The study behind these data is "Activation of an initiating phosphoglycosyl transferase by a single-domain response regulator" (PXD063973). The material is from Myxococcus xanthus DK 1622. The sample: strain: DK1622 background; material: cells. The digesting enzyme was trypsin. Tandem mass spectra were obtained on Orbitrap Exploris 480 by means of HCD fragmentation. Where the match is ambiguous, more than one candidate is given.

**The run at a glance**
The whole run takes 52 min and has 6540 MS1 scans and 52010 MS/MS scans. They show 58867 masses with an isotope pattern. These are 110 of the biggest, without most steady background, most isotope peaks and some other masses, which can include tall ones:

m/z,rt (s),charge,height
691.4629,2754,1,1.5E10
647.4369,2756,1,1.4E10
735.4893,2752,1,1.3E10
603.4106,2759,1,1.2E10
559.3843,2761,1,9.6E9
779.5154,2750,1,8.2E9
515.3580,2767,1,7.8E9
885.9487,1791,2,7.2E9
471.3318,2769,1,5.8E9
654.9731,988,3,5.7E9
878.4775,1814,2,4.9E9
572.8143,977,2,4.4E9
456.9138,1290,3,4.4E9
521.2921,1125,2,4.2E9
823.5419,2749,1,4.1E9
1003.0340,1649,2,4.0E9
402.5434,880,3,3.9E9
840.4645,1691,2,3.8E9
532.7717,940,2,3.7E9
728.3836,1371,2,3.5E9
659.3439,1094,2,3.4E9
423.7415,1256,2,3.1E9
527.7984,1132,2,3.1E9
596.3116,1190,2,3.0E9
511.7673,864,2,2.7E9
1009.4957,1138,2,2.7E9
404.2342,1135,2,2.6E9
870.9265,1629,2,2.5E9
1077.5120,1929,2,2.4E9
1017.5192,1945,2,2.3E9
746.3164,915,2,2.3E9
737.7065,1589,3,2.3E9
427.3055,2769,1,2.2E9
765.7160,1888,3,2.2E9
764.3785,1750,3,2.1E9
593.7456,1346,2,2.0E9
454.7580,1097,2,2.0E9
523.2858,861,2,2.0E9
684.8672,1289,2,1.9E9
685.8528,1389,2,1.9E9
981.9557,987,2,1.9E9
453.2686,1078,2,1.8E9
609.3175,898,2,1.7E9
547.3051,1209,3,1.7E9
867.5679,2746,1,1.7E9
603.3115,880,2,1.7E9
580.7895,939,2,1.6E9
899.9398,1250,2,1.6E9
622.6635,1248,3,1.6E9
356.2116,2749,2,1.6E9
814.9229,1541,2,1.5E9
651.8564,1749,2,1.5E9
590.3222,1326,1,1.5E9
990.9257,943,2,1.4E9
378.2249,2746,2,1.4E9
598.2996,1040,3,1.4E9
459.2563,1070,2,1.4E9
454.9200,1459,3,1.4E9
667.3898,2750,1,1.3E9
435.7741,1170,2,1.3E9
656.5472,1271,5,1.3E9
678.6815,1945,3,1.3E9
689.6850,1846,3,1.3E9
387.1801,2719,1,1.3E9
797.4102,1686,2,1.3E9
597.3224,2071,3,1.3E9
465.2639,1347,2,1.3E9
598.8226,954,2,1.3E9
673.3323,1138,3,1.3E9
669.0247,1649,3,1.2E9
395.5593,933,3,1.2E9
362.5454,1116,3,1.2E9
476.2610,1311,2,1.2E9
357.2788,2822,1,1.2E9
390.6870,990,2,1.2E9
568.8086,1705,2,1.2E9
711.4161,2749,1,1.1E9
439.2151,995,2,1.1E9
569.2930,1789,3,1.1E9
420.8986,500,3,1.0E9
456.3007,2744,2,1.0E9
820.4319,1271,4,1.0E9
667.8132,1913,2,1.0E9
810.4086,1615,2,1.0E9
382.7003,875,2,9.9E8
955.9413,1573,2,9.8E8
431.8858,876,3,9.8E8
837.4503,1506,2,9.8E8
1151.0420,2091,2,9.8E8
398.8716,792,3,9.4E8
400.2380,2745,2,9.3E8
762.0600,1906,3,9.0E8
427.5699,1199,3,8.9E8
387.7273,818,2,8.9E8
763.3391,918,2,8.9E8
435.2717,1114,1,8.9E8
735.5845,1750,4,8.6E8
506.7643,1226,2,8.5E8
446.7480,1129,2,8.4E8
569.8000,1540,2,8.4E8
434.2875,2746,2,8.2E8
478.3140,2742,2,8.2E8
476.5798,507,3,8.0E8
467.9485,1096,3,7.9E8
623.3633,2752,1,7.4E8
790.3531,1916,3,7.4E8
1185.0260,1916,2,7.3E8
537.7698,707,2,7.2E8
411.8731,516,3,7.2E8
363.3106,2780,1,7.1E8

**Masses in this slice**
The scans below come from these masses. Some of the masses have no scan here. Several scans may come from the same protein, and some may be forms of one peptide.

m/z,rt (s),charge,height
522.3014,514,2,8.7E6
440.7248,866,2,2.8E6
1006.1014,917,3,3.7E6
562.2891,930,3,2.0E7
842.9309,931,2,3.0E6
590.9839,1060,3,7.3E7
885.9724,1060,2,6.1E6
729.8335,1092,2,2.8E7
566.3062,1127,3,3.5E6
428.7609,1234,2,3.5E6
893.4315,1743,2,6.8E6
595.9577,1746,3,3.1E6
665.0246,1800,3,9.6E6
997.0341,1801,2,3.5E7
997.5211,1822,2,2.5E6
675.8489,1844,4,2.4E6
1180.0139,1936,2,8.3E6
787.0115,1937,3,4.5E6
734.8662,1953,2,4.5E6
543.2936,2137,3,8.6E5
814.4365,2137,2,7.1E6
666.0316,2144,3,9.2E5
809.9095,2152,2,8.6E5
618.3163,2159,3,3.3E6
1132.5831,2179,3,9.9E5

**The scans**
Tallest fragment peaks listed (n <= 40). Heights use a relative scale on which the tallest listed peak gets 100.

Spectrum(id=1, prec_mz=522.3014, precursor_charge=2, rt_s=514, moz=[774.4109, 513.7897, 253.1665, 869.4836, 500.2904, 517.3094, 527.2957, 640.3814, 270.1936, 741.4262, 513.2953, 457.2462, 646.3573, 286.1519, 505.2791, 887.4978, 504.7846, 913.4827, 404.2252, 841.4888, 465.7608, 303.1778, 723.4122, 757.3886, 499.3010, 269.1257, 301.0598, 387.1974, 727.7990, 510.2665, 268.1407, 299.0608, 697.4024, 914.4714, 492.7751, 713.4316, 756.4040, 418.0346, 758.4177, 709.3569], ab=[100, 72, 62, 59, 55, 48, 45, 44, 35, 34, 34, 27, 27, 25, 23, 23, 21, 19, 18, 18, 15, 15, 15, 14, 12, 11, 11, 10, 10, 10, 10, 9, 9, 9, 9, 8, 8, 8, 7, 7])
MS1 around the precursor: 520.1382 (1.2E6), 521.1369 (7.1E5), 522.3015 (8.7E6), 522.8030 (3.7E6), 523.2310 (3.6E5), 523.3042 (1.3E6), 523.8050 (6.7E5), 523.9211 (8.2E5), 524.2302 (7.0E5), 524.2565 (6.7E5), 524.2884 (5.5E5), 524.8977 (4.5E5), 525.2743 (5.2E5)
Explained peaks:
303.1778 y2
404.2252 y3
517.3094 y4
646.3573 y5
774.4109 y6
465.7608 y7++
270.1936 b2
527.2957 b4
640.3814 b5
741.4262 b6
869.4836 b7
286.1519 y2-NH3
387.1974 y3-NH3
499.3010 y4-H2O
756.4040 y6-H2O
757.3886 y6-NH3
913.4827 y7-NH3
457.2462 y7-NH3++
253.1665 b2-NH3
510.2665 b4-NH3
723.4122 b6-H2O
713.4316 a6
841.4888 a7
513.2953 parent-H2O++
513.7897 parent-NH3++
Ranking:
1) LRQELTQR (near certain)
Protein: Carboxyl transferase domain protein (MXAN_3759, Q1D5Y2)

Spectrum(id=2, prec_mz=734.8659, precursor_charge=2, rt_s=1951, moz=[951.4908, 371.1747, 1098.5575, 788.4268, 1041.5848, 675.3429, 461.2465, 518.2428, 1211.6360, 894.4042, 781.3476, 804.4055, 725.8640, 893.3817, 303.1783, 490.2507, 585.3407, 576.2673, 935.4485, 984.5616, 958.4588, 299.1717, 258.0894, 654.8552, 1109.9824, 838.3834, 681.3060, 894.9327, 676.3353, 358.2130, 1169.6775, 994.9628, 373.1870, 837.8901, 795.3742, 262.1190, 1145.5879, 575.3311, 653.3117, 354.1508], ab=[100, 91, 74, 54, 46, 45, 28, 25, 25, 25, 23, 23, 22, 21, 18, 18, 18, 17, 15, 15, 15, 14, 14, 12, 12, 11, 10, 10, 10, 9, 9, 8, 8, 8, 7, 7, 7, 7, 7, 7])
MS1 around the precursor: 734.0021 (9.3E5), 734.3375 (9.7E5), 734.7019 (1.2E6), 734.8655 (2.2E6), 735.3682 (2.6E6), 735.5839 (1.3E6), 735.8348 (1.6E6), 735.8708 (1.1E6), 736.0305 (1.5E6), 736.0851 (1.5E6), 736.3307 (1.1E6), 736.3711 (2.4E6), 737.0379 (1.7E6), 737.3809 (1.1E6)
Explained peaks:
303.1783 y3
461.2465 y5
576.2673 y6
675.3429 y7
788.4268 y8
951.4908 y9
1098.5575 y10
1211.6360 y11
654.8552 y12++
258.0894 b2
371.1747 b3
518.2428 b4
681.3060 b5
490.2507 a4
653.3117 a5
725.8640 parent-H2O++
358.2130 internal-PLF
Ranking:
1) C(+57.02)PLFYLVDSAGAR (near certain)
Protein: Carboxyl transferase domain protein (MXAN_3759, Q1D5Y2)
Looks chimeric with: MDFDREVPFQMGGDVIGMR, charge 3, m/z 734.00; its peaks: y5 575.3311, y8 804.4055, b7 893.3817, y9 935.4485

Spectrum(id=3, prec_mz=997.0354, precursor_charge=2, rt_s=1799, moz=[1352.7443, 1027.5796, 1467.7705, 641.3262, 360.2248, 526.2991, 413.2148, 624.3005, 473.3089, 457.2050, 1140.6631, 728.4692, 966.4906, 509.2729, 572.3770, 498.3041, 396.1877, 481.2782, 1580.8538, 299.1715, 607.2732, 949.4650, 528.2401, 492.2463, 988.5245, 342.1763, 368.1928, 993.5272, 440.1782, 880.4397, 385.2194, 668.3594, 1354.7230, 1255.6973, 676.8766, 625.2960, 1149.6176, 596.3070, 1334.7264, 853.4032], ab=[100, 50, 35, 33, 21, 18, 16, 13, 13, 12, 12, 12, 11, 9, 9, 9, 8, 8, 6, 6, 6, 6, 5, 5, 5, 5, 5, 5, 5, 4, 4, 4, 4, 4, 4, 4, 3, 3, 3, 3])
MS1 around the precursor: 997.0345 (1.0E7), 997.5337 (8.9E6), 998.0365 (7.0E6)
Explained peaks:
360.2248 y4
473.3089 y5
572.3770 y6
728.4692 y8
1027.5796 y11
1140.6631 y12
1255.6973 y13
1352.7443 y14
676.8766 y14++
1467.7705 y15
1580.8538 y16
299.1715 b3
413.2148 b4
526.2991 b5
641.3262 b6
853.4032 b8
966.4906 b9
1334.7264 y14-H2O
668.3594 y14-NH3++
396.1877 b4-NH3
509.2729 b5-NH3
624.3005 b6-NH3
949.4650 b9-NH3
385.2194 a4
498.3041 a5
988.5245 parent-NH3++
342.1763 internal-NNL
457.2050 internal-NNLD
Ranking:
1) LANNLDPDLPSDGVVIGVGK (near certain)
Protein: Carboxyl transferase domain protein (MXAN_3759, Q1D5Y2)

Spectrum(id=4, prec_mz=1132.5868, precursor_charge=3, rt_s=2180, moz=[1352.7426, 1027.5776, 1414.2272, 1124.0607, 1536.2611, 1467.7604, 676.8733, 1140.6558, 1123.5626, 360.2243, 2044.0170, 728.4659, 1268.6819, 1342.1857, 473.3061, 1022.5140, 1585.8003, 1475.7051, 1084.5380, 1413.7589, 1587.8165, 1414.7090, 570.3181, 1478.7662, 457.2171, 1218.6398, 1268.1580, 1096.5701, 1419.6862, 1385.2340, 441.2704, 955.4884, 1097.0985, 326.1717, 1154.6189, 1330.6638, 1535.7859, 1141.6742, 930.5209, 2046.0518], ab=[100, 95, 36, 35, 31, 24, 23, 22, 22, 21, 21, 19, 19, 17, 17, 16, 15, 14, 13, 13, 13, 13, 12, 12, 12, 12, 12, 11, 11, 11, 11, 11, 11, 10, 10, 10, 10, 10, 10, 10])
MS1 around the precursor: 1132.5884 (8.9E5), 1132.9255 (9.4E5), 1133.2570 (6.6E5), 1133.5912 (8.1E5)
Relative to scan 3, this peptide measures about 1402.68 Da heavier. The peaks in common include scan 3's y4, y5, y8, y11, y12, y14, y14++ and y15. Shifted by that mass: that scan's b6 to 2044.0170 (b19 here).
Explained peaks:
360.2243 y4
473.3061 y5
728.4659 y8
930.5209 y10
1027.5776 y11
1140.6558 y12
1352.7426 y14
676.8733 y14++
1467.7604 y15
1218.6398 y24++
1268.1580 y25++
1385.2340 y27++
1535.7859 y30++
441.2704 b4
570.3181 b5
1587.8165 b15
2044.0170 b19
1022.5140 b19++
326.1717 internal-LDP
Ranking:
1) LLVDEGSFVEDAKLANNLDPDLPSDGVVIGVGK (very likely)
Protein: Carboxyl transferase domain protein (MXAN_3759, Q1D5Y2)

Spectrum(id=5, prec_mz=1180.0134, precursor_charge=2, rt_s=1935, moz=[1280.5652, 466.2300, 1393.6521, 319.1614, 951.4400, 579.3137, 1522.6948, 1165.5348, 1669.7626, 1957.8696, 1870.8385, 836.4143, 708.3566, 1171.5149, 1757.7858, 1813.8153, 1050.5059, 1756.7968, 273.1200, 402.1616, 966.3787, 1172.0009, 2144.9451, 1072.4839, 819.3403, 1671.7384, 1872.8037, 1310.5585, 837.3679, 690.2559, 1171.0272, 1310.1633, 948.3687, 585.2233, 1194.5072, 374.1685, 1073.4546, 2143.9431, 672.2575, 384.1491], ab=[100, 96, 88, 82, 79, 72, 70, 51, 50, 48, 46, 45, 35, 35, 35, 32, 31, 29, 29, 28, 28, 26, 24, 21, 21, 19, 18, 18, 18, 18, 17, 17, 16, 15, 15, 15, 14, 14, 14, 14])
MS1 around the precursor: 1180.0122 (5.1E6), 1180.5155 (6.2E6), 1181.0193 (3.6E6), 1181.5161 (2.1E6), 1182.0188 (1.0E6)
Explained peaks:
319.1614 y3
466.2300 y4
579.3137 y5
708.3566 y6
836.4143 y7
951.4400 y8
1050.5059 y9
1165.5348 y10
1280.5652 y11
1393.6521 y12
1522.6948 y13
1669.7626 y14
1756.7968 y15
1813.8153 y16
1870.8385 y17
1957.8696 y18
2143.9431 y20
273.1200 b3
402.1616 b4
966.3787 b10
384.1491 b4-H2O
585.2233 b7-H2O
672.2575 b8-H2O
948.3687 b10-H2O
374.1685 a4
1171.5149 parent-NH3++
1757.7858 y15 iso1
2144.9451 y20 iso1
Ranking:
1) SQGESGGSFELDDVDQELFDGK (near certain)
Protein: Ribosomal protein L32p (MXAN_4774, Q1D337)

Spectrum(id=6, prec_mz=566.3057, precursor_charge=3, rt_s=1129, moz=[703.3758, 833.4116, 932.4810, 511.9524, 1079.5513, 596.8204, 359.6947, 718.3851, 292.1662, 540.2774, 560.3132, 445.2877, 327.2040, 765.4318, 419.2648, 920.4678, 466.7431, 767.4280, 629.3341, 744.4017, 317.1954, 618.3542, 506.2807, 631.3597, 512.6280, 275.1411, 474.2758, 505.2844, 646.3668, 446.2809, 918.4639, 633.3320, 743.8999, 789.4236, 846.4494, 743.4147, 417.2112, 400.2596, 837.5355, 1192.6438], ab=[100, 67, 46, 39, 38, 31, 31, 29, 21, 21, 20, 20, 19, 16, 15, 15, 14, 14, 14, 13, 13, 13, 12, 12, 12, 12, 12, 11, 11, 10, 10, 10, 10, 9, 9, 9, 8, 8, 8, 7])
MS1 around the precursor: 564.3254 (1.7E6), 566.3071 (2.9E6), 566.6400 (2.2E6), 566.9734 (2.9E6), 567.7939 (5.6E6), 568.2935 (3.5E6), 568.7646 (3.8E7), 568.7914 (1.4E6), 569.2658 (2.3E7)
Explained peaks:
317.1954 y3
445.2877 y4
560.3132 y5
631.3597 y6
718.3851 y7
359.6947 y7++
833.4116 y8
417.2112 y8++
932.4810 y9
466.7431 y9++
1079.5513 y10
540.2774 y10++
1192.6438 y11
596.8204 y11++
703.3758 y14++
767.4280 y15++
511.9524 y15+++
292.1662 b2
505.2844 b5
618.3542 b6
765.4318 b7
275.1411 b2-NH3
327.2040 internal-GGVL
Ranking:
1) YKGGVLFVDSADKAAR (near certain)
Protein: Carboxyl transferase domain protein (MXAN_3759, Q1D5Y2)

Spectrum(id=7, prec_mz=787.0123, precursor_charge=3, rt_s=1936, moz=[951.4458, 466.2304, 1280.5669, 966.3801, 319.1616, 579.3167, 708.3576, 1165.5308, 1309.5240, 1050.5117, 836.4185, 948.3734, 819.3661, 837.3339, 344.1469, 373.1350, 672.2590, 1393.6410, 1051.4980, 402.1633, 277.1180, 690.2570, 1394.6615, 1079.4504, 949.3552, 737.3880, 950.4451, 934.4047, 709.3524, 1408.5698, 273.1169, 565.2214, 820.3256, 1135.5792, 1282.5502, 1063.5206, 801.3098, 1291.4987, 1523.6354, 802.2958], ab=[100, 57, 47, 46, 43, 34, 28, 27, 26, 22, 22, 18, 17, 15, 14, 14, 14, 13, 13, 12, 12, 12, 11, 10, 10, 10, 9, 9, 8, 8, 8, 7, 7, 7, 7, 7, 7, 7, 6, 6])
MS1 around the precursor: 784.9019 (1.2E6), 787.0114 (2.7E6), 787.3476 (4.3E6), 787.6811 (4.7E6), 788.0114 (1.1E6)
Same neutral mass as scan 5, in a different charge state and at about the same time. Recurring here: that scan's y5, y6, y7, y8, y9, y10, y11 and y12.
Explained peaks:
319.1616 y3
466.2304 y4
579.3167 y5
708.3576 y6
836.4185 y7
951.4458 y8
1050.5117 y9
1165.5308 y10
1280.5669 y11
1393.6410 y12
273.1169 b3
402.1633 b4
690.2570 b8
837.3339 b9
966.3801 b10
1079.4504 b11
1309.5240 b13
1408.5698 b14
1523.6354 b15
934.4047 y8-NH3
672.2590 b8-H2O
820.3256 b9-NH3
948.3734 b10-H2O
949.3552 b10-NH3
1291.4987 b13-H2O
277.1180 internal-FE
344.1469 internal-LDD
373.1350 internal-DQE
Ranking:
1) SQGESGGSFELDDVDQELFDGK (near certain)
Protein: Ribosomal protein L32p (MXAN_4774, Q1D337)

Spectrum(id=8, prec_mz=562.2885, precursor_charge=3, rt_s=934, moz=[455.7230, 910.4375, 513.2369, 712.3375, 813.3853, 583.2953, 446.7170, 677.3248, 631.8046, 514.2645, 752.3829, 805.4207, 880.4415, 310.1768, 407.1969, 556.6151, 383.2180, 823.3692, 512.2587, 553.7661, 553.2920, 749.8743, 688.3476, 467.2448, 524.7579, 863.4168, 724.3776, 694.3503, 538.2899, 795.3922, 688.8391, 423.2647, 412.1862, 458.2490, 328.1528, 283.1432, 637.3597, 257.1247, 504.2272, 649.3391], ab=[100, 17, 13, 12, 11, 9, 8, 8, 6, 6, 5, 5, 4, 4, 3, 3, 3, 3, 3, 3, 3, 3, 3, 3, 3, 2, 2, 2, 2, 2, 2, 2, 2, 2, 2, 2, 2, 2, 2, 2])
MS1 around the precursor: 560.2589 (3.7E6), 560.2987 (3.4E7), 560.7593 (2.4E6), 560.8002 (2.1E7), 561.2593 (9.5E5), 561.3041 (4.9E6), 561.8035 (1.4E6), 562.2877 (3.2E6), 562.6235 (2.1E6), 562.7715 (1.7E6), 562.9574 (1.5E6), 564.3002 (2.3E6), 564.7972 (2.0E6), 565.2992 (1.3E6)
Explained peaks:
310.1768 y2
423.2647 y3
538.2899 y4
637.3597 y5
752.3829 y6
880.4415 y7
514.2645 b4
677.3248 b5
805.4207 b6
467.2448 b7++
524.7579 b8++
631.8046 b10++
688.3476 b11++
863.4168 y7-NH3
556.6151 parent-NH3+++
Ranking:
1) LRDEYKQDVDIYK (near certain)
Protein: Carboxyl transferase domain protein (MXAN_3759, Q1D5Y2)

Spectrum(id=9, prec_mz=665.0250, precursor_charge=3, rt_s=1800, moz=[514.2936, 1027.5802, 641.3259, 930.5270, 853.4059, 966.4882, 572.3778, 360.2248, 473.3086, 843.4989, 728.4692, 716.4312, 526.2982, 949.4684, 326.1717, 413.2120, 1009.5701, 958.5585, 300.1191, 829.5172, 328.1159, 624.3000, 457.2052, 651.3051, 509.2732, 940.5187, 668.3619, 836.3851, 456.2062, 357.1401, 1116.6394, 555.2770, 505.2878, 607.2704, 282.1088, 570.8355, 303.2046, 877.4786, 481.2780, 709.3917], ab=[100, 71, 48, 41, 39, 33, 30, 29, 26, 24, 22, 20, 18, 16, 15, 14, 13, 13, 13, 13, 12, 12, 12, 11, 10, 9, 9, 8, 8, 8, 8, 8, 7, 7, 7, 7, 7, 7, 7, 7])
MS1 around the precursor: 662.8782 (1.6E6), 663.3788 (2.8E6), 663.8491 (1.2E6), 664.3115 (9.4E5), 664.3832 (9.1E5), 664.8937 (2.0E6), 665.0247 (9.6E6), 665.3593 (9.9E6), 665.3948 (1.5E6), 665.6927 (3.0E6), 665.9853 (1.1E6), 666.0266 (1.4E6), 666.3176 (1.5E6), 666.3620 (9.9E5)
The same neutral mass as scan 3, at another charge and at about the same time. Shared peaks include scan 3's b6, b8, b9, y4, y5, y6, y8 and y11.
Explained peaks:
303.2046 y3
360.2248 y4
473.3086 y5
572.3778 y6
728.4692 y8
843.4989 y9
930.5270 y10
1027.5802 y11
514.2936 y11++
570.8355 y12++
413.2120 b4
526.2982 b5
641.3259 b6
853.4059 b8
966.4882 b9
1009.5701 y11-H2O
505.2878 y11-H2O++
668.3619 y14-NH3++
509.2732 b5-NH3
624.3000 b6-NH3
836.3851 b8-NH3
949.4684 b9-NH3
282.1088 internal-PSD-H2O
300.1191 internal-PSD
326.1717 internal-LDP
328.1159 internal-DPD
357.1401 internal-PSDG
456.2062 internal-PSDGV
457.2052 internal-NNLD
555.2770 internal-PSDGVV
Ranking:
1) LANNLDPDLPSDGVVIGVGK (near certain)
Protein: Carboxyl transferase domain protein (MXAN_3759, Q1D5Y2)

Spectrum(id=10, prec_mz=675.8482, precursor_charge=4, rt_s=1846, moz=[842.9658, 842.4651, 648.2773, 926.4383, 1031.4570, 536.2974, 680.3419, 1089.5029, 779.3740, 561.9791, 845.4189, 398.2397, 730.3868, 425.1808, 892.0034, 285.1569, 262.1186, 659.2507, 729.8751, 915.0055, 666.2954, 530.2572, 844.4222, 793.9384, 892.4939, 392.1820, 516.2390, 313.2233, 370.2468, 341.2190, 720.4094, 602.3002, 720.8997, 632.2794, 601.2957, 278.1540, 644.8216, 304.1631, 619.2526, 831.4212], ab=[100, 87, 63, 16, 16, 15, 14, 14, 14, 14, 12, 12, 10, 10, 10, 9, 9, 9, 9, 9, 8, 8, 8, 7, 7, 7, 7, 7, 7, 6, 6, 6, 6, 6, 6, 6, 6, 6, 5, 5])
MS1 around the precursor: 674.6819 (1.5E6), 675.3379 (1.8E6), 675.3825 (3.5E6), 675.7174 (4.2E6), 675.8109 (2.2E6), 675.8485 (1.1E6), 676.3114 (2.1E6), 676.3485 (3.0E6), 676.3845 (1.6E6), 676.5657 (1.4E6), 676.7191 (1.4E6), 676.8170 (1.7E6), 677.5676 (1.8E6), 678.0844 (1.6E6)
Explained peaks:
915.0055 y17++
842.4651 y8-NH3
Ranking:
1) MHC(+57.02)SISGVGDVLVKTEQEAIEAAKK (toss-up)
Protein: Carboxyl transferase domain protein (MXAN_3759, Q1D5Y2), if the peptide is right
Looks chimeric with: NFYFLEM(+15.99)NTR, charge 2, m/z 675.81; its peaks: b2 262.1186, b3 425.1808, y6 779.3740, y7 926.4383, y8 1089.5029

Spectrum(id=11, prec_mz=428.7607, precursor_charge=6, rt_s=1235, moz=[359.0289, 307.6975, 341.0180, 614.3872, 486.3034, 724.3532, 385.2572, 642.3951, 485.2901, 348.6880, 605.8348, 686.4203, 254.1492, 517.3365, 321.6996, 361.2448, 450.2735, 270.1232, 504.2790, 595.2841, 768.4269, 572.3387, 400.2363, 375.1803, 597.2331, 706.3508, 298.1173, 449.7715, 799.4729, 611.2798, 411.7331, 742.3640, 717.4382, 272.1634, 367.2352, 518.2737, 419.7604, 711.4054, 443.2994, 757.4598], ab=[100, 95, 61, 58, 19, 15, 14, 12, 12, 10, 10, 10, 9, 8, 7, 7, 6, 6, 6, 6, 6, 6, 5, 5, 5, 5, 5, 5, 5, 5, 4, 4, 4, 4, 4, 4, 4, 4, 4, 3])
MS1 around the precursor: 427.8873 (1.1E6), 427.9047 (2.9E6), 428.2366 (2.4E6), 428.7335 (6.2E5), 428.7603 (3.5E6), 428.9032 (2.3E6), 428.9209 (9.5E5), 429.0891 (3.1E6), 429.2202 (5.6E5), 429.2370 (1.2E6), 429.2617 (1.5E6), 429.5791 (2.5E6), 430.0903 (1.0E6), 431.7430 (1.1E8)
Explained peaks: none
Ranking: none found

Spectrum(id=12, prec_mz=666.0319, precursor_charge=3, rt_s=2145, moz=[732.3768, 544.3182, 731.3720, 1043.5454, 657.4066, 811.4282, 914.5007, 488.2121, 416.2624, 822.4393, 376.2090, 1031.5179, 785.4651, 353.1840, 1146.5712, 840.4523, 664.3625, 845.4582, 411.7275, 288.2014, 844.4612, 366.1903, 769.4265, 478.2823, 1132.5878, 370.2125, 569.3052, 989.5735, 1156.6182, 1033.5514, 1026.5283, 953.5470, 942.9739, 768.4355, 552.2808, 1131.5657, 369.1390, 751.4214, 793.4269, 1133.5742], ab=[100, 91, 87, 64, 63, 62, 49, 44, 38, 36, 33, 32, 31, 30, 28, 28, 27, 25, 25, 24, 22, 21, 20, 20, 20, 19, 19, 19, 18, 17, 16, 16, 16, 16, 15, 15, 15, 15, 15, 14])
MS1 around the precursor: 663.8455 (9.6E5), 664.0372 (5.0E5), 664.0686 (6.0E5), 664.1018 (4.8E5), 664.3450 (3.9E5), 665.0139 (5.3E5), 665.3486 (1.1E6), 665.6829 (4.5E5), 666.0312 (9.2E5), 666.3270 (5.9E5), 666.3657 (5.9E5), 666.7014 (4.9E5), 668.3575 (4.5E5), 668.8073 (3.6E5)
Explained peaks:
288.2014 y2
416.2624 y3
544.3182 y4
657.4066 y5
785.4651 y6
914.5007 y7
1043.5454 y8
1156.6182 y9
370.2125 b3
569.3052 b5
769.4265 b7
840.4523 b8
953.5470 b9
768.4355 y6-NH3
1026.5283 y8-NH3
353.1840 b3-NH3
552.2808 b5-NH3
751.4214 b7-H2O
822.4393 b8-H2O
Ranking:
1) QIQAQISALEEQLQQIR (near certain)
Protein: Keratin, type I cytoskeletal 10 (KRT10, P13645, Homo sapiens) (or a close relative), a common contaminant

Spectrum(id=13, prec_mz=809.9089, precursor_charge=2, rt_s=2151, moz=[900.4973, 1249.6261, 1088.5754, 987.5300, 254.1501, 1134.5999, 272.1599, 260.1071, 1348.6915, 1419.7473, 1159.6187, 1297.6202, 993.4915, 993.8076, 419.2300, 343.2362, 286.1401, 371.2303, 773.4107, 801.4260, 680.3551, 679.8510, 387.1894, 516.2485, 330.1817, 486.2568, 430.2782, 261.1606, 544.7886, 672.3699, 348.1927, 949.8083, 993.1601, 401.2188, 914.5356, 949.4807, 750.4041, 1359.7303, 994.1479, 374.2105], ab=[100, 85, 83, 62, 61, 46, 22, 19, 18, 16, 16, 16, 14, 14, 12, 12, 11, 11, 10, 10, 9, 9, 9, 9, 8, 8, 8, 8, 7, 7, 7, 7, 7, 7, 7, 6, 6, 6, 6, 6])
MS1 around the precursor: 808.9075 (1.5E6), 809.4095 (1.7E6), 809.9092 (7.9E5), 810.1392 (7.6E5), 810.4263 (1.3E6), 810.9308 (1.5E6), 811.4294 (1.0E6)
Explained peaks: none
Ranking: not identified
Several fragments fit a peptide of similar m/z: FLSLAPAFTPELASR, charge 2, m/z 810.44; its peaks: b2 261.1606, b3 348.1927, y6 672.3699, y7 773.4107, y10 1088.5754, y13 1359.7303

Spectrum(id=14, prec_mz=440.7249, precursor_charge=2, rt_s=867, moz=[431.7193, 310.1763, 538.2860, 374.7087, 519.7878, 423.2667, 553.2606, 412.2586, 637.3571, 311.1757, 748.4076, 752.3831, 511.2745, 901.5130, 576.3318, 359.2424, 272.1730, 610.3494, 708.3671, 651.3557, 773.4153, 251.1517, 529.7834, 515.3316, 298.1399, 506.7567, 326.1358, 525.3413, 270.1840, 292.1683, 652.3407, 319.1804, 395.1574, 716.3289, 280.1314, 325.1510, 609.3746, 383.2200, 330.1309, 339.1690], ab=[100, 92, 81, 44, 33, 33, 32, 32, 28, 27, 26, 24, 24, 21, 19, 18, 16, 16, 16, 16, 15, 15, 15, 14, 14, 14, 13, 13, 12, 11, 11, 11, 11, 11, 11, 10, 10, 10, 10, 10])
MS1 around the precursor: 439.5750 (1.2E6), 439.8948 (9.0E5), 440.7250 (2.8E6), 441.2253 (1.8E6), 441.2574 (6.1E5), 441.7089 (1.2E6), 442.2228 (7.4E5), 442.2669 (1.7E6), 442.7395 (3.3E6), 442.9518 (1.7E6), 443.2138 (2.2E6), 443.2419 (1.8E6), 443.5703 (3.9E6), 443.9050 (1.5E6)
Compared with scan 8, the neutral mass is about 804.41 Da lighter. The peaks in common include that scan's y2, y3, y4, y5 and y6.
Explained peaks:
310.1763 y2
423.2667 y3
538.2860 y4
637.3571 y5
319.1804 y5++
752.3831 y6
292.1683 y2-H2O
325.1510 b3-H2O
326.1358 b3-NH3
553.2606 b5-H2O
716.3289 b6-H2O
431.7193 parent-H2O++
330.1309 internal-DVD
Ranking:
1) QDVDIYK (near certain)
Protein: Carboxyl transferase domain protein (MXAN_3759, Q1D5Y2)

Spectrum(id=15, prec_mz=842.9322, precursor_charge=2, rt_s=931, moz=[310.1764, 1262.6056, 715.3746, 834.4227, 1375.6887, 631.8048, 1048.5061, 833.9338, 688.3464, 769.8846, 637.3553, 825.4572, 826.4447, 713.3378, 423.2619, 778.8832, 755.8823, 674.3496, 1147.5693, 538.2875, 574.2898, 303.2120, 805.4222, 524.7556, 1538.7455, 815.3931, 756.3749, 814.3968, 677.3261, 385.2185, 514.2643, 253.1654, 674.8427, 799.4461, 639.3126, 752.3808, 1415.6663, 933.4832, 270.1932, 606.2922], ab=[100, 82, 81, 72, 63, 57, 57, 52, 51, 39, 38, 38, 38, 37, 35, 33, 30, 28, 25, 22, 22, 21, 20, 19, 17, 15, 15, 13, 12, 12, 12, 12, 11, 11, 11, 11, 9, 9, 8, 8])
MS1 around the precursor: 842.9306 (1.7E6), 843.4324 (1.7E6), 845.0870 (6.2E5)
Same neutral mass as scan 8, at another charge and at about the same time. Shared peaks include that scan's b8++, b10++, b11++, y2, y3, y4, y5 and y6.
Explained peaks:
310.1764 y2
423.2619 y3
538.2875 y4
637.3553 y5
752.3808 y6
1415.6663 y11
270.1932 b2
385.2185 b3
514.2643 b4
677.3261 b5
805.4222 b6
933.4832 b7
1048.5061 b8
524.7556 b8++
1147.5693 b9
574.2898 b9++
1262.6056 b10
631.8048 b10++
1375.6887 b11
688.3464 b11++
1538.7455 b12
769.8846 b12++
253.1654 b2-NH3
833.9338 parent-H2O++
834.4227 parent-NH3++
Ranking:
1) LRDEYKQDVDIYK (near certain)
Protein: Carboxyl transferase domain protein (MXAN_3759, Q1D5Y2)

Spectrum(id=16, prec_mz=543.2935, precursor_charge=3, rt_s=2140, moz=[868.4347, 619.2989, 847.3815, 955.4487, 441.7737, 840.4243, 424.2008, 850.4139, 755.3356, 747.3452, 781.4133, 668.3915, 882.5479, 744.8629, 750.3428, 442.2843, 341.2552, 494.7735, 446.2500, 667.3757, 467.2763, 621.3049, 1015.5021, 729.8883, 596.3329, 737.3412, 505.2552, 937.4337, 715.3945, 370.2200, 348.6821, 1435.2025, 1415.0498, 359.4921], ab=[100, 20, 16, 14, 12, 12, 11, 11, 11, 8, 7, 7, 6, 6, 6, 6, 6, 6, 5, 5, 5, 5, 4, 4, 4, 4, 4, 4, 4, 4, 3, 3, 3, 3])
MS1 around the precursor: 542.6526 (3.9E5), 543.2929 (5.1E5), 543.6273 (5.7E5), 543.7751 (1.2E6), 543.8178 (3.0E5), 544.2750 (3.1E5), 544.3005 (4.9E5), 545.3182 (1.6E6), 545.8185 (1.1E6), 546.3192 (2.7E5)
Explained peaks:
505.2552 y4
619.2989 y5
750.3428 y6
847.3815 y7
424.2008 y7++
668.3915 b6
Ranking:
1) EQLLLALPMNAVC(+57.02)R (very likely)
Protein: Ribosomal protein L32p (MXAN_4774, Q1D337)

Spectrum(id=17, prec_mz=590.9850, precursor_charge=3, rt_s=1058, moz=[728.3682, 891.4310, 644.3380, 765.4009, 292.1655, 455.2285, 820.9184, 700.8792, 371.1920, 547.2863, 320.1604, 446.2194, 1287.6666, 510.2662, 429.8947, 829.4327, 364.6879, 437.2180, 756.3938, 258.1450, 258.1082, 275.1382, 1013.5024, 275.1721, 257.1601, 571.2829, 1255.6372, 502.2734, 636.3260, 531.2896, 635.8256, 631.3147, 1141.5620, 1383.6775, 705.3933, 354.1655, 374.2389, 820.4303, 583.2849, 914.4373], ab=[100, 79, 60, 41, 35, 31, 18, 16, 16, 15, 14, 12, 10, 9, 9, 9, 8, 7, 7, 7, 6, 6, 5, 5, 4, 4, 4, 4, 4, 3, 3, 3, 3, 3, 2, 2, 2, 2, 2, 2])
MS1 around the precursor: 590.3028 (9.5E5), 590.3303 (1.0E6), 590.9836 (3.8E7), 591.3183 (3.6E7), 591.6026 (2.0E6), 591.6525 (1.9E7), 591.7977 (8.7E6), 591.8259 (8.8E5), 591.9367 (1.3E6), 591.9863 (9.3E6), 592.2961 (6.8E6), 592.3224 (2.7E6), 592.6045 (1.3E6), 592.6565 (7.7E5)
Explained peaks:
275.1721 y2
374.2389 y3
705.3933 y6
531.2896 y9++
1287.6666 y11
644.3380 y11++
700.8792 y12++
765.4009 y13++
829.4327 y14++
371.1920 b3
257.1601 y2-H2O
258.1450 y2-NH3
635.8256 y11-NH3++
756.3938 y13-H2O++
820.4303 y14-H2O++
820.9184 y14-NH3++
354.1655 b3-NH3
583.2849 internal-PEAER
636.3260 y11-NH3++ iso1
Ranking:
1) IQELPEAERPAYVQK (near certain)
Protein: Carboxyl transferase domain protein (MXAN_3759, Q1D5Y2)

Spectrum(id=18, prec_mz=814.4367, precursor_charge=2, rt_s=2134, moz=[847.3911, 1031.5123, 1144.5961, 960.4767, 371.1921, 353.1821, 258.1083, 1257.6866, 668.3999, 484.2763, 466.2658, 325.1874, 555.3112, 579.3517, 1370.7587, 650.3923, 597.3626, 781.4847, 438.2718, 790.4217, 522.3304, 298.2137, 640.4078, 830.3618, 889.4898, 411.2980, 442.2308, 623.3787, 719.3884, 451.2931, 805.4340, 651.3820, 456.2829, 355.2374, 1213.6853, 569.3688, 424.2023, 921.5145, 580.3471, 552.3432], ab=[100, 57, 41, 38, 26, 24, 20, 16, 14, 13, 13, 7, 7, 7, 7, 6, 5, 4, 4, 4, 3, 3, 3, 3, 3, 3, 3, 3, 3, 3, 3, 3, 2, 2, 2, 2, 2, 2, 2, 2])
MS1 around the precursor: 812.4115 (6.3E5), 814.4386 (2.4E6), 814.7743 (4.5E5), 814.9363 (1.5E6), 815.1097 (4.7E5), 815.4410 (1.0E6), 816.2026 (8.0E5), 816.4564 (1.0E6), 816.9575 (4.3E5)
The same neutral mass as scan 16, in a different charge state and at about the same time. The peaks in common include that scan's b6, y7 and y7++.
Explained peaks:
847.3911 y7
424.2023 y7++
960.4767 y8
1031.5123 y9
1144.5961 y10
1257.6866 y11
1370.7587 y12
258.1083 b2
371.1921 b3
484.2763 b4
597.3626 b5
668.3999 b6
781.4847 b7
830.3618 y7-NH3
353.1821 b3-H2O
466.2658 b4-H2O
579.3517 b5-H2O
650.3923 b6-H2O
456.2829 a4
569.3688 a5
805.4340 parent-H2O++
298.2137 internal-LLA
411.2980 internal-LLLA
Ranking:
1) EQLLLALPMNAVC(+57.02)R (very likely)
Protein: Ribosomal protein L32p (MXAN_4774, Q1D337)

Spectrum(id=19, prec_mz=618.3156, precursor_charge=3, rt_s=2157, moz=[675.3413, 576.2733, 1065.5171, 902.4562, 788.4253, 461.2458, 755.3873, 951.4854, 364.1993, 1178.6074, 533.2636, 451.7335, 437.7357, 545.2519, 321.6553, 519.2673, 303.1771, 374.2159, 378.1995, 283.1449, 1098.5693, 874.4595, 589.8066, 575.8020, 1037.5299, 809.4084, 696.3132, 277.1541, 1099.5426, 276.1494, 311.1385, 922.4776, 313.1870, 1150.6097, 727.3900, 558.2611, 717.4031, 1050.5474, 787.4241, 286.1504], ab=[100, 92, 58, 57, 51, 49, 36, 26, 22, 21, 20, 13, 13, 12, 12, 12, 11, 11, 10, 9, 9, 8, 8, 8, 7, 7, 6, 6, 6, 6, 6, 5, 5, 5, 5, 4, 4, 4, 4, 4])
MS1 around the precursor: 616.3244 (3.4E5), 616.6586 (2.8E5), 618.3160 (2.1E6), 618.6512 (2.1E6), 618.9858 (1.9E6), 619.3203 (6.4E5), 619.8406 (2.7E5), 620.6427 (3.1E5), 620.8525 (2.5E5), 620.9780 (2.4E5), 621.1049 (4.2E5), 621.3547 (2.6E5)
Against scan 2, this peptide measures about 384.21 Da heavier. Shared peaks include that scan's y3, y5, y6, y7, y8, y9 and y10. Moved by the same mass: that scan's b3 to 755.3873 (b6 here), b4 to 902.4562 (b7 here), b5 to 1065.5171 (b8 here).
Explained peaks:
303.1771 y3
374.2159 y4
461.2458 y5
576.2733 y6
675.3413 y7
788.4253 y8
951.4854 y9
1098.5693 y10
545.2519 b4
321.6553 b5++
755.3873 b6
378.1995 b6++
902.4562 b7
451.7335 b7++
1065.5171 b8
533.2636 b8++
1178.6074 b9
589.8066 b9++
286.1504 y3-NH3
558.2611 y6-H2O
727.3900 a6
874.4595 a7
1037.5299 a8
1150.6097 a9
277.1541 internal-YL
283.1449 internal-FY-CO
311.1385 internal-FY
Ranking:
1) DLRC(+57.02)PLFYLVDSAGAR (near certain)
Protein: Carboxyl transferase domain protein (MXAN_3759, Q1D5Y2)
Looks chimeric with: ALQILENFMR, charge 2, m/z 617.83; its peaks: b3 313.1870, y5 696.3132, y7 922.4776, y8 1050.5474

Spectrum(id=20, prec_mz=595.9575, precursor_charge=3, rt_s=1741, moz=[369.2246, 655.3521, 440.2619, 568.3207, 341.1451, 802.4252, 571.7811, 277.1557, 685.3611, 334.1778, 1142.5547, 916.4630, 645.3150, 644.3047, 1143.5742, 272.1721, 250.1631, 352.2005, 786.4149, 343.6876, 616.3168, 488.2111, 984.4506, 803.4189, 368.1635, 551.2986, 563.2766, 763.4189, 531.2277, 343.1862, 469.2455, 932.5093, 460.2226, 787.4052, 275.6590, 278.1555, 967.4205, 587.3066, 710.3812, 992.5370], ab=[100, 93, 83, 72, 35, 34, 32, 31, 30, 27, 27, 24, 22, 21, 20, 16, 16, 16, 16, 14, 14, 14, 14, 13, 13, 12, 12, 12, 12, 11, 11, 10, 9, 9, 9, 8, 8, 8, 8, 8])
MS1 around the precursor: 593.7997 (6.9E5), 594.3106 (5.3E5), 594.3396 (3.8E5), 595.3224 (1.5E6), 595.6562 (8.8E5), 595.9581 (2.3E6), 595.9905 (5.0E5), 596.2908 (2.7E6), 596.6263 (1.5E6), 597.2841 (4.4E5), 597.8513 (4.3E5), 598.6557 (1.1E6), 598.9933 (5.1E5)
Explained peaks:
272.1721 y2
369.2246 y3
440.2619 y4
568.3207 y5
655.3521 y6
802.4252 y7
916.4630 y8
1142.5547 y10
571.7811 y10++
645.3150 y11++
277.1557 b2
334.1778 b3
644.3047 b5
984.4506 b8
352.2005 y3-NH3
551.2986 y5-NH3
563.2766 y10-NH3++
967.4205 b8-NH3
616.3168 a5
341.1451 internal-PEN
368.1635 internal-GYF
488.2111 internal-FPEN
Ranking:
1) YIGYFPENFSQAPPR (near certain)
Protein: Carboxyl transferase domain protein (MXAN_3759, Q1D5Y2)

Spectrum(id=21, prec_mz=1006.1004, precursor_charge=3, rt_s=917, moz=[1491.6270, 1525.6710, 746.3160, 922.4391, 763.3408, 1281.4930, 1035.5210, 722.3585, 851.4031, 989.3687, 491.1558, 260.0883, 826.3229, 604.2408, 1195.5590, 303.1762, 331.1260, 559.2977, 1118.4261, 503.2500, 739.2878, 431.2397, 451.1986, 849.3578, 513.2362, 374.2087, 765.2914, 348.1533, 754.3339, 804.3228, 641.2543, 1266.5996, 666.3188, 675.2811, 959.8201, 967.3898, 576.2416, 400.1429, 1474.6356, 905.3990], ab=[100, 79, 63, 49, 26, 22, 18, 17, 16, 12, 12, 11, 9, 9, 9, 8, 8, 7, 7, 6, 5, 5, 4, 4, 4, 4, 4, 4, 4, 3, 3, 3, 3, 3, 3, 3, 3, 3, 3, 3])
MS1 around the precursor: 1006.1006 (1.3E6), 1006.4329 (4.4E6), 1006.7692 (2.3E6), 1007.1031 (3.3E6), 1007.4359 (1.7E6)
Explained peaks: none
Ranking: unknown

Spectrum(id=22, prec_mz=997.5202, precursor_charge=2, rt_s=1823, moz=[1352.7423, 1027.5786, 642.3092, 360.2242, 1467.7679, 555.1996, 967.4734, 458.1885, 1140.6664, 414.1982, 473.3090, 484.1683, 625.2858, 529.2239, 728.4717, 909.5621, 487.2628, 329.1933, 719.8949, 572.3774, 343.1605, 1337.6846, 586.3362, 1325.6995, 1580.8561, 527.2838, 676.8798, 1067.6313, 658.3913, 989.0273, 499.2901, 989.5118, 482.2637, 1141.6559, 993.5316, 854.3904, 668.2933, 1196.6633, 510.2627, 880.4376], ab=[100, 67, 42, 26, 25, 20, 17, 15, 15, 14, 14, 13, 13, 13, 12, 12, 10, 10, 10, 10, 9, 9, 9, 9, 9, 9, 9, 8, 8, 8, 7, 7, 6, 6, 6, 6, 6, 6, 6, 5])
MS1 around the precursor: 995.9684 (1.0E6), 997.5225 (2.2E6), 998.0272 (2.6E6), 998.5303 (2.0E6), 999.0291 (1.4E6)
Against scan 3, the neutral mass is about 0.97 Da heavier. Shared peaks include that scan's y6, y8, y11, y12, y14, y14++, y15 and y16. Moved by the same mass: that scan's b6 to 642.3092, b8 to 854.3904, b9 to 967.4734.
Explained peaks:
360.2242 y4
473.3090 y5
572.3774 y6
728.4717 y8
1027.5786 y11
1140.6664 y12
1352.7423 y14
676.8798 y14++
1467.7679 y15
1580.8561 y16
414.1982 b4
527.2838 b5
642.3092 b6
854.3904 b8
967.4734 b9
625.2858 b6-NH3
499.2901 a5
343.1605 internal-N(+0.98)NL
458.1885 internal-N(+0.98)NLD
Ranking:
1) LAN(+0.98)NLDPDLPSDGVVIGVGK (toss-up)
2) LANN(+0.98)LDPDLPSDGVVIGVGK (long shot)
Localization is not certain.
Protein: Carboxyl transferase domain protein (MXAN_3759, Q1D5Y2)

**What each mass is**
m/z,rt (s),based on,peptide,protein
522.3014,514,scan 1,LRQELTQR,Carboxyl transferase domain protein (Q1D5Y2)
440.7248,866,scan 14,QDVDIYK,Carboxyl transferase domain protein (Q1D5Y2)
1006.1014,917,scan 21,unknown,-
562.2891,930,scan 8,LRDEYKQDVDIYK,Carboxyl transferase domain protein (Q1D5Y2)
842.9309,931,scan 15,LRDEYKQDVDIYK,Carboxyl transferase domain protein (Q1D5Y2)
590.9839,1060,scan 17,IQELPEAERPAYVQK,Carboxyl transferase domain protein (Q1D5Y2)
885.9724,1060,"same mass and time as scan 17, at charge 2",IQELPEAERPAYVQK,Carboxyl transferase domain protein (Q1D5Y2)
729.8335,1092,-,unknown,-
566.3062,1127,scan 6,YKGGVLFVDSADKAAR,Carboxyl transferase domain protein (Q1D5Y2)
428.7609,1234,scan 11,unknown,-
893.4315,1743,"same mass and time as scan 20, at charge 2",YIGYFPENFSQAPPR,Carboxyl transferase domain protein (Q1D5Y2)
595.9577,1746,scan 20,YIGYFPENFSQAPPR,Carboxyl transferase domain protein (Q1D5Y2)
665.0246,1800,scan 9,LANNLDPDLPSDGVVIGVGK,Carboxyl transferase domain protein (Q1D5Y2)
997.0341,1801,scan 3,LANNLDPDLPSDGVVIGVGK,Carboxyl transferase domain protein (Q1D5Y2)
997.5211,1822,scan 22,LAN(+0.98)NLDPDLPSDGVVIGVGK (site uncertain),Carboxyl transferase domain protein (Q1D5Y2)
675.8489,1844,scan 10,MHC(+57.02)SISGVGDVLVKTEQEAIEAAKK (uncertain),"Carboxyl transferase domain protein (Q1D5Y2), if the peptide is right"
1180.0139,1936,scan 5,SQGESGGSFELDDVDQELFDGK,Ribosomal protein L32p (Q1D337)
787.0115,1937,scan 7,SQGESGGSFELDDVDQELFDGK,Ribosomal protein L32p (Q1D337)
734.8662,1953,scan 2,C(+57.02)PLFYLVDSAGAR,Carboxyl transferase domain protein (Q1D5Y2)
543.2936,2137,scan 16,EQLLLALPMNAVC(+57.02)R,Ribosomal protein L32p (Q1D337)
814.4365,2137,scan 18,EQLLLALPMNAVC(+57.02)R,Ribosomal protein L32p (Q1D337)
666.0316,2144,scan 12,QIQAQISALEEQLQQIR,"KRT10 of Homo sapiens (or a close relative), a contaminant"
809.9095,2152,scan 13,unknown,-
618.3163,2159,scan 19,DLRC(+57.02)PLFYLVDSAGAR,Carboxyl transferase domain protein (Q1D5Y2)
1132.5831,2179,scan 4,LLVDEGSFVEDAKLANNLDPDLPSDGVVIGVGK,Carboxyl transferase domain protein (Q1D5Y2)

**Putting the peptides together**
- Scans 1, 2, 3, 4, 6, 8, 9, 14, 15, 17, 19, 20 and 22: 10 peptides of Carboxyl transferase domain protein (MXAN_3759, Q1D5Y2). These scans cover residues 44-76, 113-128, 240-254, 326-341, 442-469 and 485-492 of its 513 residues. Scan 10 may belong here too.
- Scans 5, 7, 16 and 18: 2 peptides of Ribosomal protein L32p (MXAN_4774, Q1D337). These scans cover residues 116-137 and 147-160 of its 200 residues.